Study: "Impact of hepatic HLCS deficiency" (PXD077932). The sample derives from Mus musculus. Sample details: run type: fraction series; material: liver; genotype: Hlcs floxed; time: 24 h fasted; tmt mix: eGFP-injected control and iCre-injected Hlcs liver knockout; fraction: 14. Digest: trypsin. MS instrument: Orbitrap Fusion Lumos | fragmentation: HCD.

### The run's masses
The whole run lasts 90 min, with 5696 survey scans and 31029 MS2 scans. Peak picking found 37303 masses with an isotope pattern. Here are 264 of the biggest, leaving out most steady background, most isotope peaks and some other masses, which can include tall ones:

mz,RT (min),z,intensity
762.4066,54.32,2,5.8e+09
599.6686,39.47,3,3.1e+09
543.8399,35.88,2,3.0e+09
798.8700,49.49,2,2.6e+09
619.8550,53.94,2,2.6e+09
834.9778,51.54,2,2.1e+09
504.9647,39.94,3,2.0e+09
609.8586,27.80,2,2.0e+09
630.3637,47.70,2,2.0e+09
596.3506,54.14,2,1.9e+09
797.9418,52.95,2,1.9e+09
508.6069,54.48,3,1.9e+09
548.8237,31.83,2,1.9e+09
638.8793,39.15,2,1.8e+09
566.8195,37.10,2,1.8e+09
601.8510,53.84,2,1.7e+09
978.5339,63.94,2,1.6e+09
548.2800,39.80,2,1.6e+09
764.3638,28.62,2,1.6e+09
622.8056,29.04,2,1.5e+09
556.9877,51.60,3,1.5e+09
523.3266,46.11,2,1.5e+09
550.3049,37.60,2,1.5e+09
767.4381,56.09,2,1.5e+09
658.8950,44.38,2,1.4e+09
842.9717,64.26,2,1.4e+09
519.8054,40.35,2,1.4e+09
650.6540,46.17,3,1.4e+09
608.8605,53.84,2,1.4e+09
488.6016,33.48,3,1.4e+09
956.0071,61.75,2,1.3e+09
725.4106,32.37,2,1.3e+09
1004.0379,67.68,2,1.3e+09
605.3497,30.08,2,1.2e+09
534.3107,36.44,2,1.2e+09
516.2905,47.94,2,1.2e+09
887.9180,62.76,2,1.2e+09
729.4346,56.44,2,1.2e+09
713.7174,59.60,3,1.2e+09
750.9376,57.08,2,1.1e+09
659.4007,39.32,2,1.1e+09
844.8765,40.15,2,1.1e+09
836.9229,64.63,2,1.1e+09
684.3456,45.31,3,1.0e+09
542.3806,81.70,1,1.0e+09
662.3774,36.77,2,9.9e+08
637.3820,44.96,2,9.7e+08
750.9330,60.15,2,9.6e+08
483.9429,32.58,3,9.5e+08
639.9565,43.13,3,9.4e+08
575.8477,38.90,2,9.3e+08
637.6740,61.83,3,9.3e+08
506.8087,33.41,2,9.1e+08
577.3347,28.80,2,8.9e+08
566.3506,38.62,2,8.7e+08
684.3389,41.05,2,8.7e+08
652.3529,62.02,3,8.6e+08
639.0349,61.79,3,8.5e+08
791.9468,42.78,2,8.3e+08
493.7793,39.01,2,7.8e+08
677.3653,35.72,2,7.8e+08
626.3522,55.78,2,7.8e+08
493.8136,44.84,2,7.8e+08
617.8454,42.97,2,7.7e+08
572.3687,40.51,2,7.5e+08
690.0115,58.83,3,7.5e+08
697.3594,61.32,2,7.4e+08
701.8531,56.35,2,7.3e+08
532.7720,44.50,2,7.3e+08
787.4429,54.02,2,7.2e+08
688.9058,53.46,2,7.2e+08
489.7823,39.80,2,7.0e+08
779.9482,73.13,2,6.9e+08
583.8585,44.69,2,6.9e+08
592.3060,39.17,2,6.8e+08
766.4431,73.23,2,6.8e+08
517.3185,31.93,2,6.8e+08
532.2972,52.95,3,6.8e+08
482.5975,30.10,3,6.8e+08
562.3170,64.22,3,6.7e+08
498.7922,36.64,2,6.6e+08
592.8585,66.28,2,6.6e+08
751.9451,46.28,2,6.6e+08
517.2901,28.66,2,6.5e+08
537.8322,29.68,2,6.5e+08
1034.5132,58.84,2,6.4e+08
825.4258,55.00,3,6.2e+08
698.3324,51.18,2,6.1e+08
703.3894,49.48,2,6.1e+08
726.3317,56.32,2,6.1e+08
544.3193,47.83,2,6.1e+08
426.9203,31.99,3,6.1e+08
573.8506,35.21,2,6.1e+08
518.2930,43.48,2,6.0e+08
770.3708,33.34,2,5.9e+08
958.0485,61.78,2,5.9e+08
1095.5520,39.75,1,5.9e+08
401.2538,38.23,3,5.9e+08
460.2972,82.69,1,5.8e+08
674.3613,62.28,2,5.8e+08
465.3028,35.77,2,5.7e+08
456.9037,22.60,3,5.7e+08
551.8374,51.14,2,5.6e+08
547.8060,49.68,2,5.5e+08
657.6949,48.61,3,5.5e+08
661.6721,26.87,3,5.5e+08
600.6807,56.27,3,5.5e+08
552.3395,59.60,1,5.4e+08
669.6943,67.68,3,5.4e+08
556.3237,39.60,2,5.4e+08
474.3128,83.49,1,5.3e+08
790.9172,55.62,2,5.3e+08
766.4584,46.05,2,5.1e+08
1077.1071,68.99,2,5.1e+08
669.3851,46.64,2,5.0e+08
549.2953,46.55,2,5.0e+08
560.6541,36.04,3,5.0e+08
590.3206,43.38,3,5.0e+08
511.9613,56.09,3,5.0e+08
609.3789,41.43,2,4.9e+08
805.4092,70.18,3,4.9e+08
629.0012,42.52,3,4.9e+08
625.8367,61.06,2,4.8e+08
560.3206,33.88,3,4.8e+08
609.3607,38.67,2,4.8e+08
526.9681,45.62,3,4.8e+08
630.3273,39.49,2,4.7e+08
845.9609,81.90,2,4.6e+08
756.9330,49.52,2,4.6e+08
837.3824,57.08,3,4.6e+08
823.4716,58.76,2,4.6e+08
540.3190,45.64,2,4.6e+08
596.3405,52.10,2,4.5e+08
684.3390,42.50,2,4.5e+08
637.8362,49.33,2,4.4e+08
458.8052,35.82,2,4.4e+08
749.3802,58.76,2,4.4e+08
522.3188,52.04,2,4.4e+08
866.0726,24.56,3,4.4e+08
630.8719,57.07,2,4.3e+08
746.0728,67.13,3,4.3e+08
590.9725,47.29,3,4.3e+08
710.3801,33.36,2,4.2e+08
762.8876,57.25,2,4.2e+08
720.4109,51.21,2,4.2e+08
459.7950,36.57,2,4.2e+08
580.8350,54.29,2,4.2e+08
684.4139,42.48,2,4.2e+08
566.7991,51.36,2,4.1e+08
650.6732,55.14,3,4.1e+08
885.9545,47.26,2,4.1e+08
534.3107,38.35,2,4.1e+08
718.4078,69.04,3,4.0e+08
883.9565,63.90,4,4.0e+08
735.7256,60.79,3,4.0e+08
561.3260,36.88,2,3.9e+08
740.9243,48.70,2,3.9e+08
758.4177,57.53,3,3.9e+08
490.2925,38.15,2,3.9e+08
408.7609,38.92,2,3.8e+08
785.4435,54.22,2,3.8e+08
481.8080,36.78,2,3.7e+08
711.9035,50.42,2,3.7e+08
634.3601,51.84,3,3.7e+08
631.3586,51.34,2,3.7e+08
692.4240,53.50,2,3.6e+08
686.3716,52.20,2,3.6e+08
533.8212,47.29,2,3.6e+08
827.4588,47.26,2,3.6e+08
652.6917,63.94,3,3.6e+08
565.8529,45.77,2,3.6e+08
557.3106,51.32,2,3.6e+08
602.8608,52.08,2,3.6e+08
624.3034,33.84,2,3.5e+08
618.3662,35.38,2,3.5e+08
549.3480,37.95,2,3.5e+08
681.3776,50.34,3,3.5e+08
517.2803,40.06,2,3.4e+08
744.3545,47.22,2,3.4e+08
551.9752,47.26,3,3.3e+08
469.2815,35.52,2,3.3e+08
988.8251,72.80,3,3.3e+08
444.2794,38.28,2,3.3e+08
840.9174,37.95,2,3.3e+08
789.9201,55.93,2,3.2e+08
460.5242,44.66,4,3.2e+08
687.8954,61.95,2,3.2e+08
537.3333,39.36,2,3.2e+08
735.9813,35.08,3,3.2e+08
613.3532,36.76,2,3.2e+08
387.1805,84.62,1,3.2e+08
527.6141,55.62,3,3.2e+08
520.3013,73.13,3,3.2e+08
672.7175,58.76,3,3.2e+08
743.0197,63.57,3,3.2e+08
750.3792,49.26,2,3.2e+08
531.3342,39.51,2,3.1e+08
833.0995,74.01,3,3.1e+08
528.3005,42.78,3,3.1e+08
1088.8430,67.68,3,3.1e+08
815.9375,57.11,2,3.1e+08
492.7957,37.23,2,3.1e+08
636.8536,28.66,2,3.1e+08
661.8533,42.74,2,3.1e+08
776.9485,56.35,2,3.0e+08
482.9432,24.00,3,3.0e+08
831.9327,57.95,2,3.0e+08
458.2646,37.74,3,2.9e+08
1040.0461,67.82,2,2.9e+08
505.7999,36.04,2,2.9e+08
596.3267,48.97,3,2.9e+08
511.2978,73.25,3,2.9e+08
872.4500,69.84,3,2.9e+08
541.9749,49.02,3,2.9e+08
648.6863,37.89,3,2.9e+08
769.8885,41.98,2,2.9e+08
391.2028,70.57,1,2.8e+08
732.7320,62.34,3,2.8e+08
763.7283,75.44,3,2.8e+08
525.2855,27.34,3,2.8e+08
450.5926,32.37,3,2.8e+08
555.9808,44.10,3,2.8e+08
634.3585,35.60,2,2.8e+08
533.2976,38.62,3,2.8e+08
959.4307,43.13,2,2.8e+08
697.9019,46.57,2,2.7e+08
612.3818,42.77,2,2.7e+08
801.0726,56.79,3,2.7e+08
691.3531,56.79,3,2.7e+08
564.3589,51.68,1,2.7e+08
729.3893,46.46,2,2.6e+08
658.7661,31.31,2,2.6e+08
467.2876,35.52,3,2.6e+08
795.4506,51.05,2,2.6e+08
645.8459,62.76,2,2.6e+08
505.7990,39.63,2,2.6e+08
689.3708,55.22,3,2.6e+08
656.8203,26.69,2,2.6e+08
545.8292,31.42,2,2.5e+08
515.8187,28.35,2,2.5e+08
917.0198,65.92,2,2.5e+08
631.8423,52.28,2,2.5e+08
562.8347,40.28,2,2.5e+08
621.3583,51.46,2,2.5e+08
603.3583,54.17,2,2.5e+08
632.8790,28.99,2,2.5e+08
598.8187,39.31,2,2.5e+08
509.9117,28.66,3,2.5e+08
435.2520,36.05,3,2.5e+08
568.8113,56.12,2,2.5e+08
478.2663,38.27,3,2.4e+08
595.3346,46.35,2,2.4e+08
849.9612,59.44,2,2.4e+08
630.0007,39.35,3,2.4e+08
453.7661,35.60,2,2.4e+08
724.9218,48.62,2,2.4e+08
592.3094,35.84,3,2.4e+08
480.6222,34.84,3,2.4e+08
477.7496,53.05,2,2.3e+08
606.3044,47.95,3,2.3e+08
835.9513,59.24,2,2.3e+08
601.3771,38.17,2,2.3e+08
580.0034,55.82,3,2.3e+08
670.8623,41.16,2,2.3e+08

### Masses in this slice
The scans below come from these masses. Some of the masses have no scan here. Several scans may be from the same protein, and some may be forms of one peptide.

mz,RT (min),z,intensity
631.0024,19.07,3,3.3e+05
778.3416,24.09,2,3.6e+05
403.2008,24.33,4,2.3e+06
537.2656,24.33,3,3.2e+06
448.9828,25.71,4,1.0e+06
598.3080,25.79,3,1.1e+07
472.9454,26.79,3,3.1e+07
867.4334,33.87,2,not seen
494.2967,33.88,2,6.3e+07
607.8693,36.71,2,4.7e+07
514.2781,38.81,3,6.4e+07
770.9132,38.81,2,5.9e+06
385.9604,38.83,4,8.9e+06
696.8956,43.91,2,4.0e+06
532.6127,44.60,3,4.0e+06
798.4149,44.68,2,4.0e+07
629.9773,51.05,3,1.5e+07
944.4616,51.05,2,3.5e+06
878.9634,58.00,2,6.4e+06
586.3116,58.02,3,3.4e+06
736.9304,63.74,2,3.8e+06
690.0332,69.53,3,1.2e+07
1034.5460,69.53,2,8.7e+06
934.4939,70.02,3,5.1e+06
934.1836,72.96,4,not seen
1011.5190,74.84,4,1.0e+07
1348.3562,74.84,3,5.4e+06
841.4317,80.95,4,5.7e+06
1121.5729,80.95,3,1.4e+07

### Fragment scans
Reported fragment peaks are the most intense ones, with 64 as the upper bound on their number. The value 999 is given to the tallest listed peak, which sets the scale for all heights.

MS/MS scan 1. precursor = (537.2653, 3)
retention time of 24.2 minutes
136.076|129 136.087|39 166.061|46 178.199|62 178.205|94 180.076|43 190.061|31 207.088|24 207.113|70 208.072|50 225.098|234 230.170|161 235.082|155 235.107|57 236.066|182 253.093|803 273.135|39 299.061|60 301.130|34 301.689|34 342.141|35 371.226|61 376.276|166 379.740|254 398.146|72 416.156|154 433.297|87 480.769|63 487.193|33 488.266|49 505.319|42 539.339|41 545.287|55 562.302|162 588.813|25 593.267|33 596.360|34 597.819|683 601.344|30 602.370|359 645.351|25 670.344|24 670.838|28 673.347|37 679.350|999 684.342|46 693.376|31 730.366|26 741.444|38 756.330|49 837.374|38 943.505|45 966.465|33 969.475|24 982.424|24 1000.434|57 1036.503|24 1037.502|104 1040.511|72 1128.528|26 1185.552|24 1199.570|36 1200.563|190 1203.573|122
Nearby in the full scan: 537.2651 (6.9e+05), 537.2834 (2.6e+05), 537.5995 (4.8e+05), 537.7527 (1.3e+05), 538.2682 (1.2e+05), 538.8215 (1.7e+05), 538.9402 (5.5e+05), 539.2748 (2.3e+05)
Assignments: 136.076: imm. Y; 207.113: int. YA-CO; 225.098: a2; 230.170: tag ion; 235.082: b2-H2O; 235.107: int. YA; 253.093: b2; 273.135: int. HY-CO; 301.130: int. HY; 301.689: y3 2+; 371.226: y4-NH3 2+; 376.276: y1; 379.740: y4 2+; 398.146: b3-H2O; 416.156: b3; 480.769: y6 2+; 487.193: b4; 505.319: y2; 562.302: y7 2+; 588.813: y8-H2O 2+; 597.819: y8 2+; 602.370: y3; 670.344: y9-H2O 2+; 670.838: y9-NH3 2+; 679.350: y9 2+; 741.444: y4-NH3; 943.505: y6-NH3
Peptide candidates:
  DHYAYSDRPEK(+229.16), 99%

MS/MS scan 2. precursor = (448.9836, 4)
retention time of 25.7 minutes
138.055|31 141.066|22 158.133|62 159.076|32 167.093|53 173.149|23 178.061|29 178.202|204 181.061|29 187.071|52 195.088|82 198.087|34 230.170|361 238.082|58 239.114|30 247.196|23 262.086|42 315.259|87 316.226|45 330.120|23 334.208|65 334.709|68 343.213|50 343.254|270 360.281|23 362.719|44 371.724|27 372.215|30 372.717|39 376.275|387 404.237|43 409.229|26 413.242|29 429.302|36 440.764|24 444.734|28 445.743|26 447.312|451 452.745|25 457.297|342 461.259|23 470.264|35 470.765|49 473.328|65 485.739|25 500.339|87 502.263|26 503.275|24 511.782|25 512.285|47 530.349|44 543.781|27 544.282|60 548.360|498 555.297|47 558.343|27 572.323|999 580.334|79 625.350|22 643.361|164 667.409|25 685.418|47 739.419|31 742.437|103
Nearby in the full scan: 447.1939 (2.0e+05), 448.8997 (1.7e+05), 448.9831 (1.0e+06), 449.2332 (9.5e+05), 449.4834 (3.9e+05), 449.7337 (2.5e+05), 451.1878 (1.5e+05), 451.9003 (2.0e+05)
Assignments: 159.076: int. DA-CO; 167.093: int. GH-CO; 187.071: int. DA; 195.088: int. GH; 230.170: tag ion; 239.114: int. HT; 262.086: int. M(+15.99)N; 315.259: a1; 334.208: y4-H2O 2+; 343.213: y4 2+; 343.254: b1; 362.719: y5-H2O 2+; 371.724: y5 2+; 376.275: y1; 429.302: a2; 447.312: y2; 457.297: b2; 470.264: y7-CH4SO 2+; 502.263: y7 2+; 530.349: y3-H2O; 548.360: y3; 555.297: b3-NH3; 572.323: b3; 625.350: b4-H2O; 643.361: b4; 667.409: y4-H2O; 685.418: y4; 742.437: y5
Peptide candidates:
  (+229.16)-INDAM(+15.99)NM(+15.99)GHTAK(+229.16), 99%

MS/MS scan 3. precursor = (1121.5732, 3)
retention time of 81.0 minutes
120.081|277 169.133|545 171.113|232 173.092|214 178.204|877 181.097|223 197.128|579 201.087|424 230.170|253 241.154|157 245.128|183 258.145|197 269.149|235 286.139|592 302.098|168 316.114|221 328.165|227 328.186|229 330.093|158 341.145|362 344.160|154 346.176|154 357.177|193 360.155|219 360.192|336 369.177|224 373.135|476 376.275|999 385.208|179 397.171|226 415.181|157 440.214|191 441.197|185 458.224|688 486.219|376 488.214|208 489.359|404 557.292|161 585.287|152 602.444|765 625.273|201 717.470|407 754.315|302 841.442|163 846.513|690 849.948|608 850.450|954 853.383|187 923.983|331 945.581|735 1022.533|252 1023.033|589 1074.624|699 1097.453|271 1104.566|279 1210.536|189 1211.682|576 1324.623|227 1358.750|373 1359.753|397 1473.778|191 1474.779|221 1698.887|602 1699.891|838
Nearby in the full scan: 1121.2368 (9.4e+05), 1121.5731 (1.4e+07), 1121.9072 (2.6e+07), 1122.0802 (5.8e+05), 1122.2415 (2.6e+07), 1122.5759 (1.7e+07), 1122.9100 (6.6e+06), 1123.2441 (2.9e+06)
Assignments: 120.081: imm. F; 169.133: int. PV-CO; 171.113: int. GI; 173.092: a2; 197.128: int. PV; 201.087: b2; 230.170: tag ion; 245.128: int. FP; 286.139: int. DGI; 302.098: int. EDG; 316.114: b3; 328.165: int. PTF-H2O; 328.186: int. VLD; 341.145: int. PQD; 346.176: int. PTF; 360.155: int. DFP; 360.192: int. PVY; 373.135: b4; 376.275: y1; 385.208: int. DGIV; 415.181: int. EDGI; 458.224: a5; 486.219: b5; 488.214: int. FPQD; 489.359: y2; 557.292: a6; 585.287: b6; 602.444: y3; 625.273: int. PQDFH; 717.470: y4; 754.315: int. PQDFHE; 841.442: y12-NH3 2+; 846.513: y5; 849.948: y12 2+; 850.450: y12 2+ M+1; 945.581: y6; 1022.533: y15 2+; 1023.033: y15 2+ M+1; 1074.624: y7; 1211.682: y8; 1358.750: y9; 1359.753: y9 M+1; 1473.778: y10; 1474.779: y10 M+1; 1698.887: y12; 1699.891: y12 M+1
Peptide candidates:
  AEDGIVLDFPVYPTFPQDFHEVEDLIK(+229.16), 99%

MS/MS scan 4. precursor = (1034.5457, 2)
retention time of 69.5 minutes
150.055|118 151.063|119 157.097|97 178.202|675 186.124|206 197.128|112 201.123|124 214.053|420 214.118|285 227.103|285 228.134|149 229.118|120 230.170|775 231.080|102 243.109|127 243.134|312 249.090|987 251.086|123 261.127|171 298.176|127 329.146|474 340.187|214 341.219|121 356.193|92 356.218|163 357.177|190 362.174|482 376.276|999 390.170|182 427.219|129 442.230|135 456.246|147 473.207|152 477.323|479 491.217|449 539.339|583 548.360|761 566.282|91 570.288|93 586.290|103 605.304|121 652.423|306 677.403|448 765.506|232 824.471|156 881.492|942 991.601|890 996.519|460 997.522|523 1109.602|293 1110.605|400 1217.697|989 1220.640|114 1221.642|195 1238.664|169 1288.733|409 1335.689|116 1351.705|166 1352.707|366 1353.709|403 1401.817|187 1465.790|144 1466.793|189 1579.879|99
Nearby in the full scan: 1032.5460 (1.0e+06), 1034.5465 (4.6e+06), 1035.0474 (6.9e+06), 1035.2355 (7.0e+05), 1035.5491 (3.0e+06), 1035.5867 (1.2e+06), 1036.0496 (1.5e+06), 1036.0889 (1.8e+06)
Assignments: 230.170: tag ion; 231.080: b2-H2O; 249.090: b2; 298.176: b3-CH4SO; 341.219: int. LLN; 356.193: int. LNQ; 356.218: int. LEL; 357.177: int. QLD; 362.174: b3; 376.276: y1; 390.170: int. M(+15.99)LE; 427.219: b4-CH4SO; 473.207: b4-H2O; 477.323: y2; 491.217: b4; 548.360: y3; 586.290: b5-H2O; 677.403: y4; 824.471: y5; 881.492: y6; 996.519: y7; 997.522: y7 M+1; 1109.602: y8; 1110.605: y8 M+1; 1220.640: y9-NH3; 1351.705: y10
Peptide candidates:
  TM(+15.99)LELLNQLDGFEATK(+229.16), 99%

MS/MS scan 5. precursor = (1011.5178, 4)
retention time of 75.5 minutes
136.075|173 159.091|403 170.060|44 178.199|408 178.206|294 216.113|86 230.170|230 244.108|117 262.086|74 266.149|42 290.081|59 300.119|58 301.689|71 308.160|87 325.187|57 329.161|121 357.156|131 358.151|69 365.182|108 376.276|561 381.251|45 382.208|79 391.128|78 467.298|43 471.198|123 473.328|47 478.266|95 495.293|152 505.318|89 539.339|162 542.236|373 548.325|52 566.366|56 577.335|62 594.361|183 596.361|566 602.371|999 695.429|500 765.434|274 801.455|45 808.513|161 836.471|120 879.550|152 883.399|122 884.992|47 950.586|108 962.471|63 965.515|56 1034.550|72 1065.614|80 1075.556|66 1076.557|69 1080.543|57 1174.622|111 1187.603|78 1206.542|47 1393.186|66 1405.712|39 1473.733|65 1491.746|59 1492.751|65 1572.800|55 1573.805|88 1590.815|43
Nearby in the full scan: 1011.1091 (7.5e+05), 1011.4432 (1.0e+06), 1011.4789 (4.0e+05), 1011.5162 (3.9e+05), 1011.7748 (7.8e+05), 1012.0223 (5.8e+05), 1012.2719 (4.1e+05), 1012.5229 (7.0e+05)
Assignments: 136.075: imm. Y; 230.170: tag ion; 301.689: y3 2+; 308.160: b3-NH3; 325.187: b3; 365.182: b4-NH3; 376.276: y1; 381.251: int. PLGL; 382.208: b4; 391.128: int. TC(+57.02)E; 467.298: a5; 478.266: b5-NH3; 495.293: b5; 505.318: y2; 566.366: a6; 577.335: b6-NH3; 594.361: b6; 602.371: y3; 765.434: y4; 836.471: y5; 965.515: y6; 1080.543: y7
Peptide candidates:
  NPLGLVPVLENSQGHLVTESVITC(+57.02)EYLDEAYPEK(+229.16), 90%

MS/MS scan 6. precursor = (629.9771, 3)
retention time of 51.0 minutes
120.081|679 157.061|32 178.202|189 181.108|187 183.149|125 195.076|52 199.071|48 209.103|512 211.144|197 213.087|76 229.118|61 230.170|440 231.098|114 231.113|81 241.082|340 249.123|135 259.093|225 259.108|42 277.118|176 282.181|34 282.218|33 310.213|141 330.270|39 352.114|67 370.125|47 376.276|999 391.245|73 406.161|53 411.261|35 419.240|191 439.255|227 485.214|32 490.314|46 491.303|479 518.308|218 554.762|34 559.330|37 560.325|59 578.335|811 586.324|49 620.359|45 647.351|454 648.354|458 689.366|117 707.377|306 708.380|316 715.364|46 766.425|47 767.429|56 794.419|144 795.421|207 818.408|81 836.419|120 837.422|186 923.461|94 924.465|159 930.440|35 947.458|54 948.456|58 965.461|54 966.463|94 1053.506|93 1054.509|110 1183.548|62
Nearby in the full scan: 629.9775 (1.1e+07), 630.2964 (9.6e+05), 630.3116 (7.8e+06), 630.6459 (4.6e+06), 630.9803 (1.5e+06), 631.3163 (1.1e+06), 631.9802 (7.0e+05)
Assignments: 120.081: imm. F; 181.108: a2; 183.149: int. PL-CO; 209.103: b2; 211.144: int. PL; 229.118: int. VE; 230.170: tag ion; 231.098: int. EE-CO; 241.082: int. EE-H2O; 249.123: int. EF-CO; 259.093: int. EE; 259.108: int. EF-H2O; 277.118: int. EF; 282.181: int. APL; 310.213: int. PLV; 376.276: y1; 391.245: a4; 406.161: int. EFE; 419.240: b4; 439.255: int. PLVE; 490.314: a5; 491.303: y2; 518.308: b5; 560.325: y3-H2O; 578.335: y3; 586.324: int. PLVEF; 647.351: b6; 689.366: y4-H2O; 707.377: y4; 715.364: int. PLVEFE; 766.425: a7; 794.419: b7; 818.408: y5-H2O; 836.419: y5; 923.461: b8; 947.458: y6-H2O; 948.456: y6-H2O M+1; 965.461: y6
Peptide candidates:
  HAPLVEFEEEESDK(+229.16), 99%

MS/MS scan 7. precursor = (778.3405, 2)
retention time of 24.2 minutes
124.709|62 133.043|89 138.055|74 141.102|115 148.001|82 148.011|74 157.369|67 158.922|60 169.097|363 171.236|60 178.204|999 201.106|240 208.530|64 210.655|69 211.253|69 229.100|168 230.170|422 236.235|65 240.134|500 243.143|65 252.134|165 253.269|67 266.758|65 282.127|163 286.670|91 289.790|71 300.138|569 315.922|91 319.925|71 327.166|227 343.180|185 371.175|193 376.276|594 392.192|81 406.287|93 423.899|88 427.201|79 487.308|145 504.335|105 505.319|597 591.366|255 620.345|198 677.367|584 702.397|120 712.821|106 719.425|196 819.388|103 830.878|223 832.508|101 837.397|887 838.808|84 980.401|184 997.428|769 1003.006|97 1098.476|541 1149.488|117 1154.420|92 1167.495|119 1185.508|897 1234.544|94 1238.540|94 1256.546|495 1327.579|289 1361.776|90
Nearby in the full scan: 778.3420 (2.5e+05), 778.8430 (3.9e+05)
Assignments: 133.043: imm. C(cam); 141.102: int. PA-CO; 169.097: int. PA; 201.106: a2; 229.100: b2; 230.170: tag ion; 240.134: int. PAA; 282.127: b3-H2O; 300.138: b3; 327.166: int. PAAS; 343.180: a4; 371.175: b4; 376.276: y1; 487.308: y2-H2O; 505.319: y2; 620.345: y3; 677.367: y4; 712.821: y11 2+; 819.388: y5-H2O; 837.397: y5; 980.401: y6-NH3; 997.428: y6; 1098.476: y7; 1167.495: y8-H2O; 1185.508: y8; 1238.540: y9-H2O; 1256.546: y9; 1327.579: y10
Peptide candidates:
  MPAASTC(+57.02)C(+57.02)GDEK(+229.16), 99%

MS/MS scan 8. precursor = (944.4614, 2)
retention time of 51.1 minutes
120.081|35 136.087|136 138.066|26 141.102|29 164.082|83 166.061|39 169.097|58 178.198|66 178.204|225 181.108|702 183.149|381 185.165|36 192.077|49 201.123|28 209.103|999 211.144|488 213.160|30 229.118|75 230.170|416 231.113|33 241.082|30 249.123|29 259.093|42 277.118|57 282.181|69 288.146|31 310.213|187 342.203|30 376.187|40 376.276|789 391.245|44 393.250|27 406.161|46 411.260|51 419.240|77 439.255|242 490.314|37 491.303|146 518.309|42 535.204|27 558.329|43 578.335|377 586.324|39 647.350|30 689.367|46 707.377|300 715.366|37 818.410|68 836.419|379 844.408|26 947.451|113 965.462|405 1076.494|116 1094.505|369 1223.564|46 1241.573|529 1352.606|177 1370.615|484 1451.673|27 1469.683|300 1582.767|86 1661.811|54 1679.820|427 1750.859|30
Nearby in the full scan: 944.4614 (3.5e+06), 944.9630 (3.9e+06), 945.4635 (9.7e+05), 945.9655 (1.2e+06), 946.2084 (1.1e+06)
The same neutral mass as scan 6, in a different charge state and at about the same time. Recurring here: that scan's b5, b6, y1, y2, y3, y4, y5 and y6.
Assignments: 120.081: imm. F; 141.102: int. AP-CO; 169.097: int. AP; 181.108: a2; 183.149: int. PL-CO; 185.165: int. LV-CO; 201.123: int. VE-CO; 209.103: b2; 211.144: int. PL; 213.160: int. LV; 229.118: int. VE; 230.170: tag ion; 241.082: int. EE-H2O; 249.123: int. EF-CO; 259.093: int. EE; 277.118: int. EF; 282.181: int. APL; 288.146: b3-H2O; 310.213: int. PLV; 342.203: int. LVE; 376.187: int. VEF; 376.276: y1; 391.245: a4; 406.161: int. EFE; 419.240: b4; 439.255: int. PLVE; 490.314: a5; 491.303: y2; 518.309: b5; 535.204: int. EFEE; 578.335: y3; 586.324: int. PLVEF; 647.350: b6; 689.367: y4-H2O; 707.377: y4; 715.366: int. PLVEFE; 818.410: y5-H2O; 836.419: y5; 947.451: y6-H2O; 965.462: y6; 1076.494: y7-H2O; 1094.505: y7; 1223.564: y8-H2O; 1241.573: y8; 1352.606: y9-H2O; 1370.615: y9; 1451.673: y10-H2O; 1469.683: y10; 1582.767: y11; 1661.811: y12-H2O; 1679.820: y12; 1750.859: y13
Peptide candidates:
  HAPLVEFEEEESDK(+229.16), 99%

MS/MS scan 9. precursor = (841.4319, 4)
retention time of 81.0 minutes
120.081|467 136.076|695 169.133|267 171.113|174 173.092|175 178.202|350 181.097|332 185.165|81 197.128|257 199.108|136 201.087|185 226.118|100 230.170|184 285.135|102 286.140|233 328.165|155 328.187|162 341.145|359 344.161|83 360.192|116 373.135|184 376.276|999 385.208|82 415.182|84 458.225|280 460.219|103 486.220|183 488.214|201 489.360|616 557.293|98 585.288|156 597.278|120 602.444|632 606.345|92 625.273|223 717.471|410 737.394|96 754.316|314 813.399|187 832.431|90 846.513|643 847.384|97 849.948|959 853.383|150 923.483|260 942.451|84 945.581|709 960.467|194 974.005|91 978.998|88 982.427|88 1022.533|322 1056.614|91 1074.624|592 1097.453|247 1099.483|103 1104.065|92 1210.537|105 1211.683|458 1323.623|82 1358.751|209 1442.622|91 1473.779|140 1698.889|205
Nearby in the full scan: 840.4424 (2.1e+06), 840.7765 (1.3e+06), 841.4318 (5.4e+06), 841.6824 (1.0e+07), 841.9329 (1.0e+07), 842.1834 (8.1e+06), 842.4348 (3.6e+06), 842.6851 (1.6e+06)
The same neutral mass as scan 3, in a different charge state and at about the same time. Recurring here: scan 3's y6, y7, y8, y9, y10, y12, y12 2+ and y15 2+.
Assignments: 120.081: imm. F; 136.076: imm. Y; 169.133: int. PV-CO; 171.113: int. GI; 173.092: a2; 181.097: int. PT-H2O; 197.128: int. PV; 199.108: int. PT; 201.087: b2; 226.118: int. PQ; 230.170: tag ion; 285.135: int. FH; 286.140: int. DGI; 328.187: int. VLD; 341.145: int. PQD; 360.192: int. PVY; 373.135: b4; 376.276: y1; 385.208: int. DGIV; 415.182: int. EDGI; 458.225: a5; 486.220: b5; 488.214: int. FPQD; 489.360: y2; 557.293: a6; 585.288: b6; 602.444: y3; 606.345: y8 2+; 625.273: int. PQDFH; 717.471: y4; 737.394: y10 2+; 754.316: int. PQDFHE; 813.399: b8; 846.513: y5; 849.948: y12 2+; 923.483: y13 2+; 942.451: b9-H2O; 945.581: y6; 960.467: b9; 974.005: y14 2+; 1022.533: y15 2+; 1056.614: y7-H2O; 1074.624: y7; 1104.065: y16 2+; 1211.683: y8; 1323.623: b23 2+; 1358.751: y9; 1473.779: y10; 1698.889: y12
Peptide candidates:
  AEDGIVLDFPVYPTFPQDFHEVEDLIK(+229.16), 99%

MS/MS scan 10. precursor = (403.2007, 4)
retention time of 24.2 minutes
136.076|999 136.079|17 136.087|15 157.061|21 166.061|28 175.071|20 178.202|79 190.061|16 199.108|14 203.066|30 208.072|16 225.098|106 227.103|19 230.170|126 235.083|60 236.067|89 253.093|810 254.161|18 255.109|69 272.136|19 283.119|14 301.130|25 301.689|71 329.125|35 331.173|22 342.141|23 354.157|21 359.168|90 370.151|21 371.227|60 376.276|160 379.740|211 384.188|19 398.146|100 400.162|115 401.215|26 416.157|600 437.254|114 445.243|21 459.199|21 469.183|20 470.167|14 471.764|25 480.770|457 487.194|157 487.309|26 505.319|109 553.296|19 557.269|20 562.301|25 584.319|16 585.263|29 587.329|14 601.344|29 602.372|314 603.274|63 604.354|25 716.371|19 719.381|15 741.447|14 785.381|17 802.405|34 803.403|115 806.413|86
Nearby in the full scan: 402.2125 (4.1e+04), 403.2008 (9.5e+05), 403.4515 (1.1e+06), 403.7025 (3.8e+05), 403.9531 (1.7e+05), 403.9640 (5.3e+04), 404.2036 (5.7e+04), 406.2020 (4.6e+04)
The same neutral mass as scan 1, in a different charge state and at about the same time. The peaks in common include that scan's b4, y1, y2, y3, y3 2+, y4 2+, y6 2+ and y7 2+.
Assignments: 136.076: imm. Y; 175.071: int. SD-CO; 199.108: int. PE-CO; 203.066: int. SD; 225.098: a2; 227.103: int. PE; 230.170: tag ion; 235.083: b2-H2O; 253.093: b2; 254.161: int. RP; 272.136: int. DR; 301.130: int. HY; 301.689: y3 2+; 359.168: int. SDR; 371.227: y4-NH3 2+; 376.276: y1; 379.740: y4 2+; 398.146: b3-H2O; 416.157: b3; 437.254: y5 2+; 459.199: a4; 469.183: b4-H2O; 471.764: y6-H2O 2+; 480.770: y6 2+; 487.194: b4; 487.309: y2-H2O; 505.319: y2; 553.296: y7-H2O 2+; 562.301: y7 2+; 602.372: y3; 741.447: y4-NH3
Peptide candidates:
  DHYAYSDRPEK(+229.16), 99%

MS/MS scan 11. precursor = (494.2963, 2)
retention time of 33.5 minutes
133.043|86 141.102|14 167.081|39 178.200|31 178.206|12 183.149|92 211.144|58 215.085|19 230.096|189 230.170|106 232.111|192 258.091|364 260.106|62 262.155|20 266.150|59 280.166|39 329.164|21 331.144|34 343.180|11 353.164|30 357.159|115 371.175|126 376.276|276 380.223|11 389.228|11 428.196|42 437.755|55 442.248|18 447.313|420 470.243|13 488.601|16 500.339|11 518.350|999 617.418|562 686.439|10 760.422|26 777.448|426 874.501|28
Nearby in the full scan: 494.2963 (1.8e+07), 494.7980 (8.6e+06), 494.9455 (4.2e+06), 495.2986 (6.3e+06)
Assignments: 133.043: imm. C(cam); 183.149: a2; 211.144: b2; 230.096: int. PC(+57.02)-CO; 230.170: tag ion; 232.111: int. C(+57.02)V-CO; 258.091: int. PC(+57.02); 260.106: int. C(+57.02)V; 331.144: int. C(+57.02)VA; 343.180: a3; 353.164: b3-H2O; 357.159: int. PC(+57.02)V; 371.175: b3; 376.276: y1; 389.228: y5 2+; 428.196: int. PC(+57.02)VA; 437.755: y6 2+; 442.248: a4; 447.313: y2; 470.243: b4; 500.339: y3-H2O; 518.350: y3; 617.418: y4; 760.422: y5-NH3; 777.448: y5; 874.501: y6
Peptide candidates:
  LPC(+57.02)VAAK(+229.16), 99%

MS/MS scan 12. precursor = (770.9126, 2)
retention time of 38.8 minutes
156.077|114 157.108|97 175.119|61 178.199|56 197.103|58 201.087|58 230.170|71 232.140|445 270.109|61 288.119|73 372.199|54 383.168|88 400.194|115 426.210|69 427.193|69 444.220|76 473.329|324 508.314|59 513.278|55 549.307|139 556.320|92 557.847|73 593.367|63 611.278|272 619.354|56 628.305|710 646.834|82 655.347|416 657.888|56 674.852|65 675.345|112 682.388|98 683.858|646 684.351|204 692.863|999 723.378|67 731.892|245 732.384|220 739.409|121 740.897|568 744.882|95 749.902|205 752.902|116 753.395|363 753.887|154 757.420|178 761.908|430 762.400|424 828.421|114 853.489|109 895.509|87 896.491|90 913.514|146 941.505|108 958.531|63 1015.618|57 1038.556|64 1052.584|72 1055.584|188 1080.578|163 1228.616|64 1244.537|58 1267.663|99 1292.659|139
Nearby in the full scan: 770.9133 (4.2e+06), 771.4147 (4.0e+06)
Assignments: 157.108: y1-H2O; 175.119: y1; 197.103: b2-NH3; 232.140: y2; 270.109: int. PDG; 372.199: a4; 383.168: b4-NH3; 400.194: b4; 426.210: y4-H2O; 427.193: y4-NH3; 444.220: y4; 513.278: b5; 549.307: b10 2+; 611.278: b6-NH3; 628.305: b6; 646.834: b12-NH3 2+; 655.347: b12 2+; 674.852: b13-H2O 2+; 675.345: b13-NH3 2+; 683.858: b13 2+; 684.351: y13-NH3 2+; 692.863: y13 2+; 723.378: b7-H2O; 761.908: precursor-H2O 2+; 762.400: precursor-NH3 2+; 828.421: b8; 895.509: y8-H2O; 896.491: y8-NH3; 913.514: y8; 941.505: b9; 1080.578: b10-NH3; 1292.659: b12-NH3
Peptide candidates:
  RGGELDISLRPDGR, 99%

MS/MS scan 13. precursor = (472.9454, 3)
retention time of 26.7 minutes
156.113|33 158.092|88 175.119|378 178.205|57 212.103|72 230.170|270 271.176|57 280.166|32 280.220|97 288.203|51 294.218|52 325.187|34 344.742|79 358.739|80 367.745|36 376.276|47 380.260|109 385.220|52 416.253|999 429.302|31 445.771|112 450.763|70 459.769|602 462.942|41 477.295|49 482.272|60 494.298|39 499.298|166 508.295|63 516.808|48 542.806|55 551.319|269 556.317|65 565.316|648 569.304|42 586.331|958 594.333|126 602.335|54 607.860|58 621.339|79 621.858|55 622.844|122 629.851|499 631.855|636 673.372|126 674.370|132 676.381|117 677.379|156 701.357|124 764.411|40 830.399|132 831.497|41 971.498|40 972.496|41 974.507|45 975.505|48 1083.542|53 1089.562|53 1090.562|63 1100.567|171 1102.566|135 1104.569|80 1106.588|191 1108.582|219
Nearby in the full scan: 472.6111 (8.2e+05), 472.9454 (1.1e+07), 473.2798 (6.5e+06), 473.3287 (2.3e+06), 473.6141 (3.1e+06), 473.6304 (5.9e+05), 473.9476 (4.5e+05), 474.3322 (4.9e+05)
Assignments: 158.092: y1-NH3; 175.119: y1; 212.103: int. PN; 230.170: tag ion; 271.176: y2-NH3; 288.203: y2; 294.218: b1 2+; 325.187: int. PNL; 358.739: b2 2+; 385.220: y3-NH3; 416.253: b3 2+; 450.763: b4-H2O 2+; 459.769: b4 2+; 482.272: y4-NH3; 499.298: y4; 508.295: b5 2+; 565.316: b6 2+; 569.304: y5-NH3; 586.331: y5; 621.858: b7 2+; 701.357: y6; 830.399: y7; 831.497: b3
Peptide candidates:
  (+229.16)-K(+229.16)EDSPNLR, 99%

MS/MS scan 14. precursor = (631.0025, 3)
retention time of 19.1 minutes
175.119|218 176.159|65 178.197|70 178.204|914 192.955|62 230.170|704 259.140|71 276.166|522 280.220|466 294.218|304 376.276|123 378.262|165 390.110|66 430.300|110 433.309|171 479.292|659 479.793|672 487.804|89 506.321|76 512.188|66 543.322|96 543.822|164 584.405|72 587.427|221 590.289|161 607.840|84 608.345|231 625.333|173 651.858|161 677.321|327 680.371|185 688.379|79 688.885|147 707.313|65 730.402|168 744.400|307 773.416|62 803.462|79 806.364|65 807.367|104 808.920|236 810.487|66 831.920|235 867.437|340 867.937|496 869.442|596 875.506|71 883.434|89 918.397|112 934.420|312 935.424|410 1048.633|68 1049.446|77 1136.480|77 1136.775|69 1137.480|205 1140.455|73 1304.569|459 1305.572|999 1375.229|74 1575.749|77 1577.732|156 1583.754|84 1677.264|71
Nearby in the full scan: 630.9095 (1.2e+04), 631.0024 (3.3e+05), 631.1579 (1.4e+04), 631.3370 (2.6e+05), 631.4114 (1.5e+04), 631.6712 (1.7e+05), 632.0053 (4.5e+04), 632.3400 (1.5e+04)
Assignments: 175.119: y1; 230.170: tag ion; 259.140: y2-NH3; 276.166: y2; 294.218: b1 2+; 378.262: b3 2+; 479.292: b5 2+; 479.793: b5 2+ M+1; 543.322: b6 2+; 587.427: b1; 590.289: y5; 607.840: b7 2+; 677.321: y6; 806.364: y7; 934.420: y8; 1049.446: y9; 1136.480: y10; 1304.569: y12
Peptide candidates:
  (+229.16)-K(+229.16)PASDQESGQETR, 99%

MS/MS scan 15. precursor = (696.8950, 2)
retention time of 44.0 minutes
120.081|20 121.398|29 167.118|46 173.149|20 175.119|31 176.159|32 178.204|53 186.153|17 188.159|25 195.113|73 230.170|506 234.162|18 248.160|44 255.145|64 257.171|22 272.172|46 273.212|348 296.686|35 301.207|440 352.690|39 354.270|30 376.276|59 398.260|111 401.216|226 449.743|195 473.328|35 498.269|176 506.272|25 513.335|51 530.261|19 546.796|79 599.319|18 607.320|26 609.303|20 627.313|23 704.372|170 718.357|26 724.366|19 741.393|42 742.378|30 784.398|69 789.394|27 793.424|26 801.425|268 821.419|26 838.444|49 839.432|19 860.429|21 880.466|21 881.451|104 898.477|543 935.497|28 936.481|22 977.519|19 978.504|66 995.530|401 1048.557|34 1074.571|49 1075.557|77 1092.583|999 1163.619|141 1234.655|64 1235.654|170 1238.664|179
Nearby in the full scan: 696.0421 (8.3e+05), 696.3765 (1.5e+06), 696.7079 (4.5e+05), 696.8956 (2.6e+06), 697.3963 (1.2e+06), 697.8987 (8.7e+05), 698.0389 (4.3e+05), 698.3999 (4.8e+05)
Assignments: 120.081: imm. F; 167.118: int. PP-CO; 175.119: y1; 195.113: int. PP; 230.170: tag ion; 255.145: y2-NH3; 272.172: y2; 273.212: a1; 301.207: b1; 352.690: y6 2+; 398.260: b2; 401.216: y7 2+; 449.743: y8 2+; 498.269: y9 2+; 506.272: y4; 530.261: int. PPTSF; 546.796: y10 2+; 607.320: y5; 627.313: int. PPPTSF; 704.372: y6; 784.398: y7-NH3; 801.425: y7; 880.466: y8-H2O; 881.451: y8-NH3; 898.477: y8; 977.519: y9-H2O; 978.504: y9-NH3; 995.530: y9; 1074.571: y10-H2O; 1075.557: y10-NH3; 1092.583: y10
Peptide candidates:
  (+229.16)-APPPPPTSFPR, 99%

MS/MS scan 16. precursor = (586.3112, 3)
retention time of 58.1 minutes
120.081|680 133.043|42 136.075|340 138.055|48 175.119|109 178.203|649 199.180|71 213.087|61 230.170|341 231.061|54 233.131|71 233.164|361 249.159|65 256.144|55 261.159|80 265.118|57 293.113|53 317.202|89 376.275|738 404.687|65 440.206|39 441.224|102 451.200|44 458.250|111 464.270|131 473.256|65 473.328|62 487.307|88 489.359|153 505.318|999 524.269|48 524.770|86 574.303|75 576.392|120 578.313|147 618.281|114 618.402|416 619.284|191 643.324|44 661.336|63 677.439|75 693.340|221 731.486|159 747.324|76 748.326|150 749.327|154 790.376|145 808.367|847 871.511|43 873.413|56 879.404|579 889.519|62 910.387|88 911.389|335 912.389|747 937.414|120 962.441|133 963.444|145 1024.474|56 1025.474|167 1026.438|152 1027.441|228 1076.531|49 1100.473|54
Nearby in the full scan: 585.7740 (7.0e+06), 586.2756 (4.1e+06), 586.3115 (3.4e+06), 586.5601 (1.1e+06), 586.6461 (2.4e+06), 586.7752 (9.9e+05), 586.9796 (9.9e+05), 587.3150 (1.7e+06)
Assignments: 120.081: imm. F; 230.170: tag ion; 231.061: int. DD; 317.202: b1; 376.275: y1; 464.270: b2; 487.307: y2-H2O; 505.318: y2; 578.313: b3; 618.402: y3; 693.340: b4; 731.486: y4; 808.367: b5; 879.404: b6; 962.441: b7-CH4SO; 963.444: b7-CH4SO M+1; 1026.438: b7
Peptide candidates:
  (+229.16)-SFNDDAM(+15.99)LIEK(+229.16), 99%

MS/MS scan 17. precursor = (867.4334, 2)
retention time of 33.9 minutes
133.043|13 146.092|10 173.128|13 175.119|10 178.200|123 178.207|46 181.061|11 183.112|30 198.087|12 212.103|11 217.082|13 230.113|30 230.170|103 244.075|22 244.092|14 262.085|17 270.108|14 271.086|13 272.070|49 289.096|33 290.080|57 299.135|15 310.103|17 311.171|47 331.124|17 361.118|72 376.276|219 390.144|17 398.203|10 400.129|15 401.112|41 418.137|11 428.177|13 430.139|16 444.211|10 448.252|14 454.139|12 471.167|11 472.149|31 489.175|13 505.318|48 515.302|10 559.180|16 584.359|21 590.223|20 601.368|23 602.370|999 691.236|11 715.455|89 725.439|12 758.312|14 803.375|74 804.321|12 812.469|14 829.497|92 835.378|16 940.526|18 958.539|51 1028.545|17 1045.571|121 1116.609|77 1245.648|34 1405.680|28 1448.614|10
Assignments: 133.043: imm. C(cam); 173.128: a2; 183.112: b2-H2O; 212.103: int. TQ-H2O; 217.082: int. SE; 230.113: int. TQ; 230.170: tag ion; 244.092: int. EN; 262.085: int. C(+57.02)E-CO; 272.070: int. C(+57.02)E-H2O; 289.096: int. QC(+57.02); 290.080: int. C(+57.02)E; 311.171: b3-H2O; 331.124: int. SEN; 361.118: int. C(+57.02)EA; 376.276: y1; 390.144: int. TQC(+57.02); 400.129: int. QC(+57.02)E-H2O; 418.137: int. QC(+57.02)E; 444.211: int. SENI; 489.175: int. QC(+57.02)EA; 505.318: y2; 584.359: y3-H2O; 602.370: y3; 715.455: y4; 758.312: b7-H2O; 812.469: y5-NH3; 829.497: y5; 940.526: y6-H2O; 958.539: y6; 1028.545: y7-NH3; 1045.571: y7; 1116.609: y8; 1245.648: y9; 1405.680: y10
Peptide candidates:
  VTQC(+57.02)EASENIPEK(+229.16), 99%

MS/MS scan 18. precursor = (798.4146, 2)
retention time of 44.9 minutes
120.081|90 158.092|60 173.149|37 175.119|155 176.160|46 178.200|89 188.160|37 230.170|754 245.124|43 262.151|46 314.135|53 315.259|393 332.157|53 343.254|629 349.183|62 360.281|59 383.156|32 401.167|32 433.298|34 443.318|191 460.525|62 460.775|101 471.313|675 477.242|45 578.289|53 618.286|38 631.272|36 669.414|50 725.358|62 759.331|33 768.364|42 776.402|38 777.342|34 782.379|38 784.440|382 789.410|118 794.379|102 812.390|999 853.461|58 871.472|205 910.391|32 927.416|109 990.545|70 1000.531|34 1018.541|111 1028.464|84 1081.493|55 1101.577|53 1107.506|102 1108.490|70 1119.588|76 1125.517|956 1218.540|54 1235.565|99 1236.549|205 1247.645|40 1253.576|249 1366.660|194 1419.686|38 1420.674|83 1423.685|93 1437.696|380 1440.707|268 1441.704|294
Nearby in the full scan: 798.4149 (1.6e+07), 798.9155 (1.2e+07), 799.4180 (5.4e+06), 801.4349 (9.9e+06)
Assignments: 120.081: imm. F; 158.092: y1-NH3; 175.119: y1; 230.170: tag ion; 245.124: y2-NH3; 262.151: y2; 314.135: int. PTD; 315.259: a1; 332.157: y3-NH3; 343.254: b1; 349.183: y3; 401.167: int. PTDS; 443.318: a2; 471.313: b2; 477.242: y4; 578.289: y5; 618.286: y11-H2O 2+; 669.414: b4; 725.358: y6; 784.440: b5; 789.410: precursor-H2O 2+; 794.379: y7-H2O; 812.390: y7; 853.461: b6-H2O; 871.472: b6; 910.391: y8-NH3; 927.416: y8; 990.545: a7; 1000.531: b7-H2O; 1018.541: b7; 1028.464: y9; 1101.577: b8-H2O; 1107.506: y10-H2O; 1108.490: y10-NH3; 1119.588: b8; 1125.517: y10; 1235.565: y11-H2O; 1236.549: y11-NH3; 1247.645: b9; 1253.576: y11
Peptide candidates:
  (+229.16)-LQPTDSFTQSSR, 99%

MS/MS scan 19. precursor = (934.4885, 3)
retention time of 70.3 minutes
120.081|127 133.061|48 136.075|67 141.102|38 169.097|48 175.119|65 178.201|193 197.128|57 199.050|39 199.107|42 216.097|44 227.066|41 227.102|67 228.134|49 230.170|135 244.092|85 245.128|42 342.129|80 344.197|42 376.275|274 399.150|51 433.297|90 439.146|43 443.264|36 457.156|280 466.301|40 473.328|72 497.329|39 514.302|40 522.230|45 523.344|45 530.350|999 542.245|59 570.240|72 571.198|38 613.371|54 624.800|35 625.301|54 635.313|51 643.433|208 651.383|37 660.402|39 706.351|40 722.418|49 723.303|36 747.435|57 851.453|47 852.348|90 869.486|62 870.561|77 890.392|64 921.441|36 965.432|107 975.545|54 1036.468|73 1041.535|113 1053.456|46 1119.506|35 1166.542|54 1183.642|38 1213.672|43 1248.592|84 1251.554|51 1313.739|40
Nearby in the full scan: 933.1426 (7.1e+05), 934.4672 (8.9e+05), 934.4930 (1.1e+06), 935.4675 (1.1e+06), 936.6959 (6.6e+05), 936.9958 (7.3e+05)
Assignments: no assignments
Peptide candidates: unidentified

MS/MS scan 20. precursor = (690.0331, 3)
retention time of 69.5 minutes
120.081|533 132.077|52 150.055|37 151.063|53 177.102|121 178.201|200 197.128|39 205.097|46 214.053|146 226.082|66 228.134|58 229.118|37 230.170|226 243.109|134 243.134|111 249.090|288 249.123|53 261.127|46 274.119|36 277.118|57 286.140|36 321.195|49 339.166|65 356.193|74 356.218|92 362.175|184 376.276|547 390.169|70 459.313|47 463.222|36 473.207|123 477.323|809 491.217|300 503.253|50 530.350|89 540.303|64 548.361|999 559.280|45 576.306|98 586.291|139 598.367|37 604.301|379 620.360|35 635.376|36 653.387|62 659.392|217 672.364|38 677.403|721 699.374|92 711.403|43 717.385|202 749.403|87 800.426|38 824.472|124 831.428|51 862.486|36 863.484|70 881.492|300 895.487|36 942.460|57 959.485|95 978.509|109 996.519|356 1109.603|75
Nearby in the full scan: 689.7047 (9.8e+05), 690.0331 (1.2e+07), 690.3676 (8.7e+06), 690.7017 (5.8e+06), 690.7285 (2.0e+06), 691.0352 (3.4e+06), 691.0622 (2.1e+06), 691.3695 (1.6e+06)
Same neutral mass as scan 4, at another charge and at about the same time. Recurring here: that scan's y1, y2, y3, y4, y5, y6, y7 and y8.
Assignments: 120.081: imm. F; 177.102: int. GF-CO; 205.097: int. GF; 228.134: int. LN; 229.118: int. LD; 230.170: tag ion; 243.109: int. NQ; 243.134: int. LE; 249.090: b2; 249.123: int. FE-CO; 261.127: int. M(+15.99)L; 277.118: int. FE; 286.140: int. LDG; 356.193: int. LNQ; 356.218: int. LEL; 362.175: b3; 376.276: y1; 390.169: int. M(+15.99)LE; 459.313: y2-H2O; 463.222: a4; 473.207: b4-H2O; 477.323: y2; 491.217: b4; 503.253: int. M(+15.99)LEL; 530.350: y3-H2O; 540.303: b5-CH4SO; 548.361: y3; 576.306: a5; 586.291: b5-H2O; 604.301: b5; 653.387: b6-CH4SO; 659.392: y4-H2O; 677.403: y4; 699.374: b6-H2O; 717.385: b6; 824.472: y5; 831.428: b7; 863.484: y6-H2O; 881.492: y6; 895.487: b8-CH4SO; 942.460: b8-NH3; 959.485: b8; 978.509: y7-H2O; 996.519: y7; 1109.603: y8
Peptide candidates:
  TM(+15.99)LELLNQLDGFEATK(+229.16), 99%

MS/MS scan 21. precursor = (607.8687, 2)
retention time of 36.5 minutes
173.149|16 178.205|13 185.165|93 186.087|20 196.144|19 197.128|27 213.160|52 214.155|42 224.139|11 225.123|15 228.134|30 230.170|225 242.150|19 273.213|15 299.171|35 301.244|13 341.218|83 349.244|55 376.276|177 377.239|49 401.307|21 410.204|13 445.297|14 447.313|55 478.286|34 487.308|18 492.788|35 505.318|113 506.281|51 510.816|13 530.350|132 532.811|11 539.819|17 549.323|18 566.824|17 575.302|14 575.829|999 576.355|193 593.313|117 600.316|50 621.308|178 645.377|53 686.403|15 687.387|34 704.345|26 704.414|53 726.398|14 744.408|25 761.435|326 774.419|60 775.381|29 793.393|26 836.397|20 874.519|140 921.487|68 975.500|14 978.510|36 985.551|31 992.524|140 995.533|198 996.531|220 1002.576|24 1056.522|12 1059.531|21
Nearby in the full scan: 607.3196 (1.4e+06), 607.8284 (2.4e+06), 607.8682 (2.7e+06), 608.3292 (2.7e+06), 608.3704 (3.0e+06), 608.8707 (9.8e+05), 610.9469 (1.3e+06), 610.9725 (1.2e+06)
Assignments: 185.165: a2; 213.160: b2; 230.170: tag ion; 299.171: int. QLG; 341.218: b3; 376.276: y1; 487.308: y2-H2O; 492.788: y7-H2O 2+; 505.318: y2; 576.355: y3; 686.403: y4-H2O; 687.387: y4-NH3; 704.414: y4; 744.408: y5-NH3; 761.435: y5; 874.519: y6; 985.551: y7-NH3; 1002.576: y7
Peptide candidates:
  LVQLGQAEK(+229.16), 99%

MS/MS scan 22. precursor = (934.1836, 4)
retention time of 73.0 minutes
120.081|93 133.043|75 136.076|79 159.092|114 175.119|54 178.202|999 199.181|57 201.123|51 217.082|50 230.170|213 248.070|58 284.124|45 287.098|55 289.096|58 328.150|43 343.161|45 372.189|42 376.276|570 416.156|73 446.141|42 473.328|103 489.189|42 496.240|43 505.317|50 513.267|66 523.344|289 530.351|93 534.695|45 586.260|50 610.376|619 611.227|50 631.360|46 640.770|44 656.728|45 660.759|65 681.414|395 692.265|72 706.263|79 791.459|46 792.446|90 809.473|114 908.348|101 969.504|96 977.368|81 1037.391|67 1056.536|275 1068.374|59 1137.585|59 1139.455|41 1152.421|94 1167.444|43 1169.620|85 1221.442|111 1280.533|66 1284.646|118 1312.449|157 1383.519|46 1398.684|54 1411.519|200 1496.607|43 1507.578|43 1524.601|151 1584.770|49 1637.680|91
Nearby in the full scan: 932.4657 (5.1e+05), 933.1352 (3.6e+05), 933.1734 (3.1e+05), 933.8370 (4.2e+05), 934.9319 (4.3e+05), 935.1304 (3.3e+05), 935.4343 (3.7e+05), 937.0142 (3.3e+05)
Assignments: 120.081: imm. F; 133.043: imm. C(cam); 159.092: imm. W; 201.123: int. IS; 217.082: a2; 230.170: tag ion; 248.070: int. SC(+57.02); 287.098: int. DNG; 289.096: int. C(+57.02)Q; 343.161: int. LDN; 376.276: y1; 416.156: int. WND; 523.344: y2; 610.376: y3; 656.728: b12 2+; 681.414: y4; 706.263: b13 2+; 791.459: y5-H2O; 792.446: y5-NH3; 809.473: y5; 908.348: b9; 969.504: y6; 1037.391: b10; 1056.536: y7; 1152.421: b11; 1169.620: y8; 1284.646: y9; 1312.449: b12; 1383.519: a13; 1398.684: y10; 1411.519: b13; 1496.607: a14; 1507.578: b14-NH3; 1524.601: b14; 1584.770: y11; 1637.680: b15
Peptide candidates:
  DEPNNHGSGEDC(+57.02)VIILDNGLWNDISC(+57.02)QASFK(+229.16), 99%

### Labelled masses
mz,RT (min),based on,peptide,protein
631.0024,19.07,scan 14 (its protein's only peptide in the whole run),(+229.16)-K(+229.16)PASDQESGQETR,Ighmbp2 (rests on one peptide)
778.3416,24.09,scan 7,MPAASTC(+57.02)C(+57.02)GDEK(+229.16),Sec16a
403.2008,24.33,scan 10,DHYAYSDRPEK(+229.16),Sec16a
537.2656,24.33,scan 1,DHYAYSDRPEK(+229.16),Sec16a
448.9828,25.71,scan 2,(+229.16)-INDAM(+15.99)NM(+15.99)GHTAK(+229.16),Coq9
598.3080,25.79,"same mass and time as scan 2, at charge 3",(+229.16)-INDAM(+15.99)NM(+15.99)GHTAK(+229.16),Coq9
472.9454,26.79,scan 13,(+229.16)-K(+229.16)EDSPNLR,Gsto1
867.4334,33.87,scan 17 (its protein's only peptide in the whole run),VTQC(+57.02)EASENIPEK(+229.16),Gcc2 (rests on one peptide)
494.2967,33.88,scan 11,LPC(+57.02)VAAK(+229.16),Cs
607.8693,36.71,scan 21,LVQLGQAEK(+229.16),Coq9
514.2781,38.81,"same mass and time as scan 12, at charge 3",RGGELDISLRPDGR,Pbld1
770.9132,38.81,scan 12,RGGELDISLRPDGR,Pbld1
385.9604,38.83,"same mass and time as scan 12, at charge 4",RGGELDISLRPDGR,Pbld1
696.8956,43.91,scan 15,(+229.16)-APPPPPTSFPR,Sec16a
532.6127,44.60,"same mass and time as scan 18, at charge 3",(+229.16)-LQPTDSFTQSSR,Pbld1
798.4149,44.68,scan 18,(+229.16)-LQPTDSFTQSSR,Pbld1
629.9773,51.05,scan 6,HAPLVEFEEEESDK(+229.16),Mccc1
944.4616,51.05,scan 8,HAPLVEFEEEESDK(+229.16),Mccc1
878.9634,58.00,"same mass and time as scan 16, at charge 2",(+229.16)-SFNDDAM(+15.99)LIEK(+229.16),Mccc1
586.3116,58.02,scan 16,(+229.16)-SFNDDAM(+15.99)LIEK(+229.16),Mccc1
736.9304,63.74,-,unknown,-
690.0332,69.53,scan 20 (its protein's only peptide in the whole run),TM(+15.99)LELLNQLDGFEATK(+229.16),Psmc5 (rests on one peptide)
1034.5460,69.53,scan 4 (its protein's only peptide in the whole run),TM(+15.99)LELLNQLDGFEATK(+229.16),Psmc5 (rests on one peptide)
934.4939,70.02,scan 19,unknown,-
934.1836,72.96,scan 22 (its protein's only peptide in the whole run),DEPNNHGSGEDC(+57.02)VIILDNGLWNDISC(+57.02)QASFK(+229.16),Mbl1 (rests on one peptide)
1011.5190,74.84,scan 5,NPLGLVPVLENSQGHLVTESVITC(+57.02)EYLDEAYPEK(+229.16),Gsto1
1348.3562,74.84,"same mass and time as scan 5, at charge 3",NPLGLVPVLENSQGHLVTESVITC(+57.02)EYLDEAYPEK(+229.16),Gsto1
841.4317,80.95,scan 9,AEDGIVLDFPVYPTFPQDFHEVEDLIK(+229.16),Pbld1
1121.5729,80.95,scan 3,AEDGIVLDFPVYPTFPQDFHEVEDLIK(+229.16),Pbld1

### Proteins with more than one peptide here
- Scans 1, 7, 10 and 15: 3 peptides of Protein transport protein Sec16A (Sec16a, E9QAT4). These scans cover residues 1318-1328, 1701-1712 and 2172-2182 of its 2357 residues.
- Scans 2 and 21: 2 peptides of Ubiquinone biosynthesis protein COQ9, mitochondrial (Coq9, Q8K1Z0). These scans cover residues 162-170 and 272-283 of its 313 residues.
- Scans 3, 9, 12 and 18: 3 peptides of Phenazine biosynthesis-like domain-containing protein 1 (Pbld1, Q9DCG6). These scans cover residues 53-64, 115-141 and 258-271 of its 288 residues.
- Scans 5 and 13: 2 peptides of Glutathione S-transferase omega-1 (Gsto1, O09131). These scans cover residues 67-100 and 136-143 of its 240 residues.
- Scans 6, 8 and 16: 2 peptides of Methylcrotonoyl-CoA carboxylase subunit alpha, mitochondrial (Mccc1, Q99MR8). These scans cover residues 234-244 and 704-717 of its 717 residues.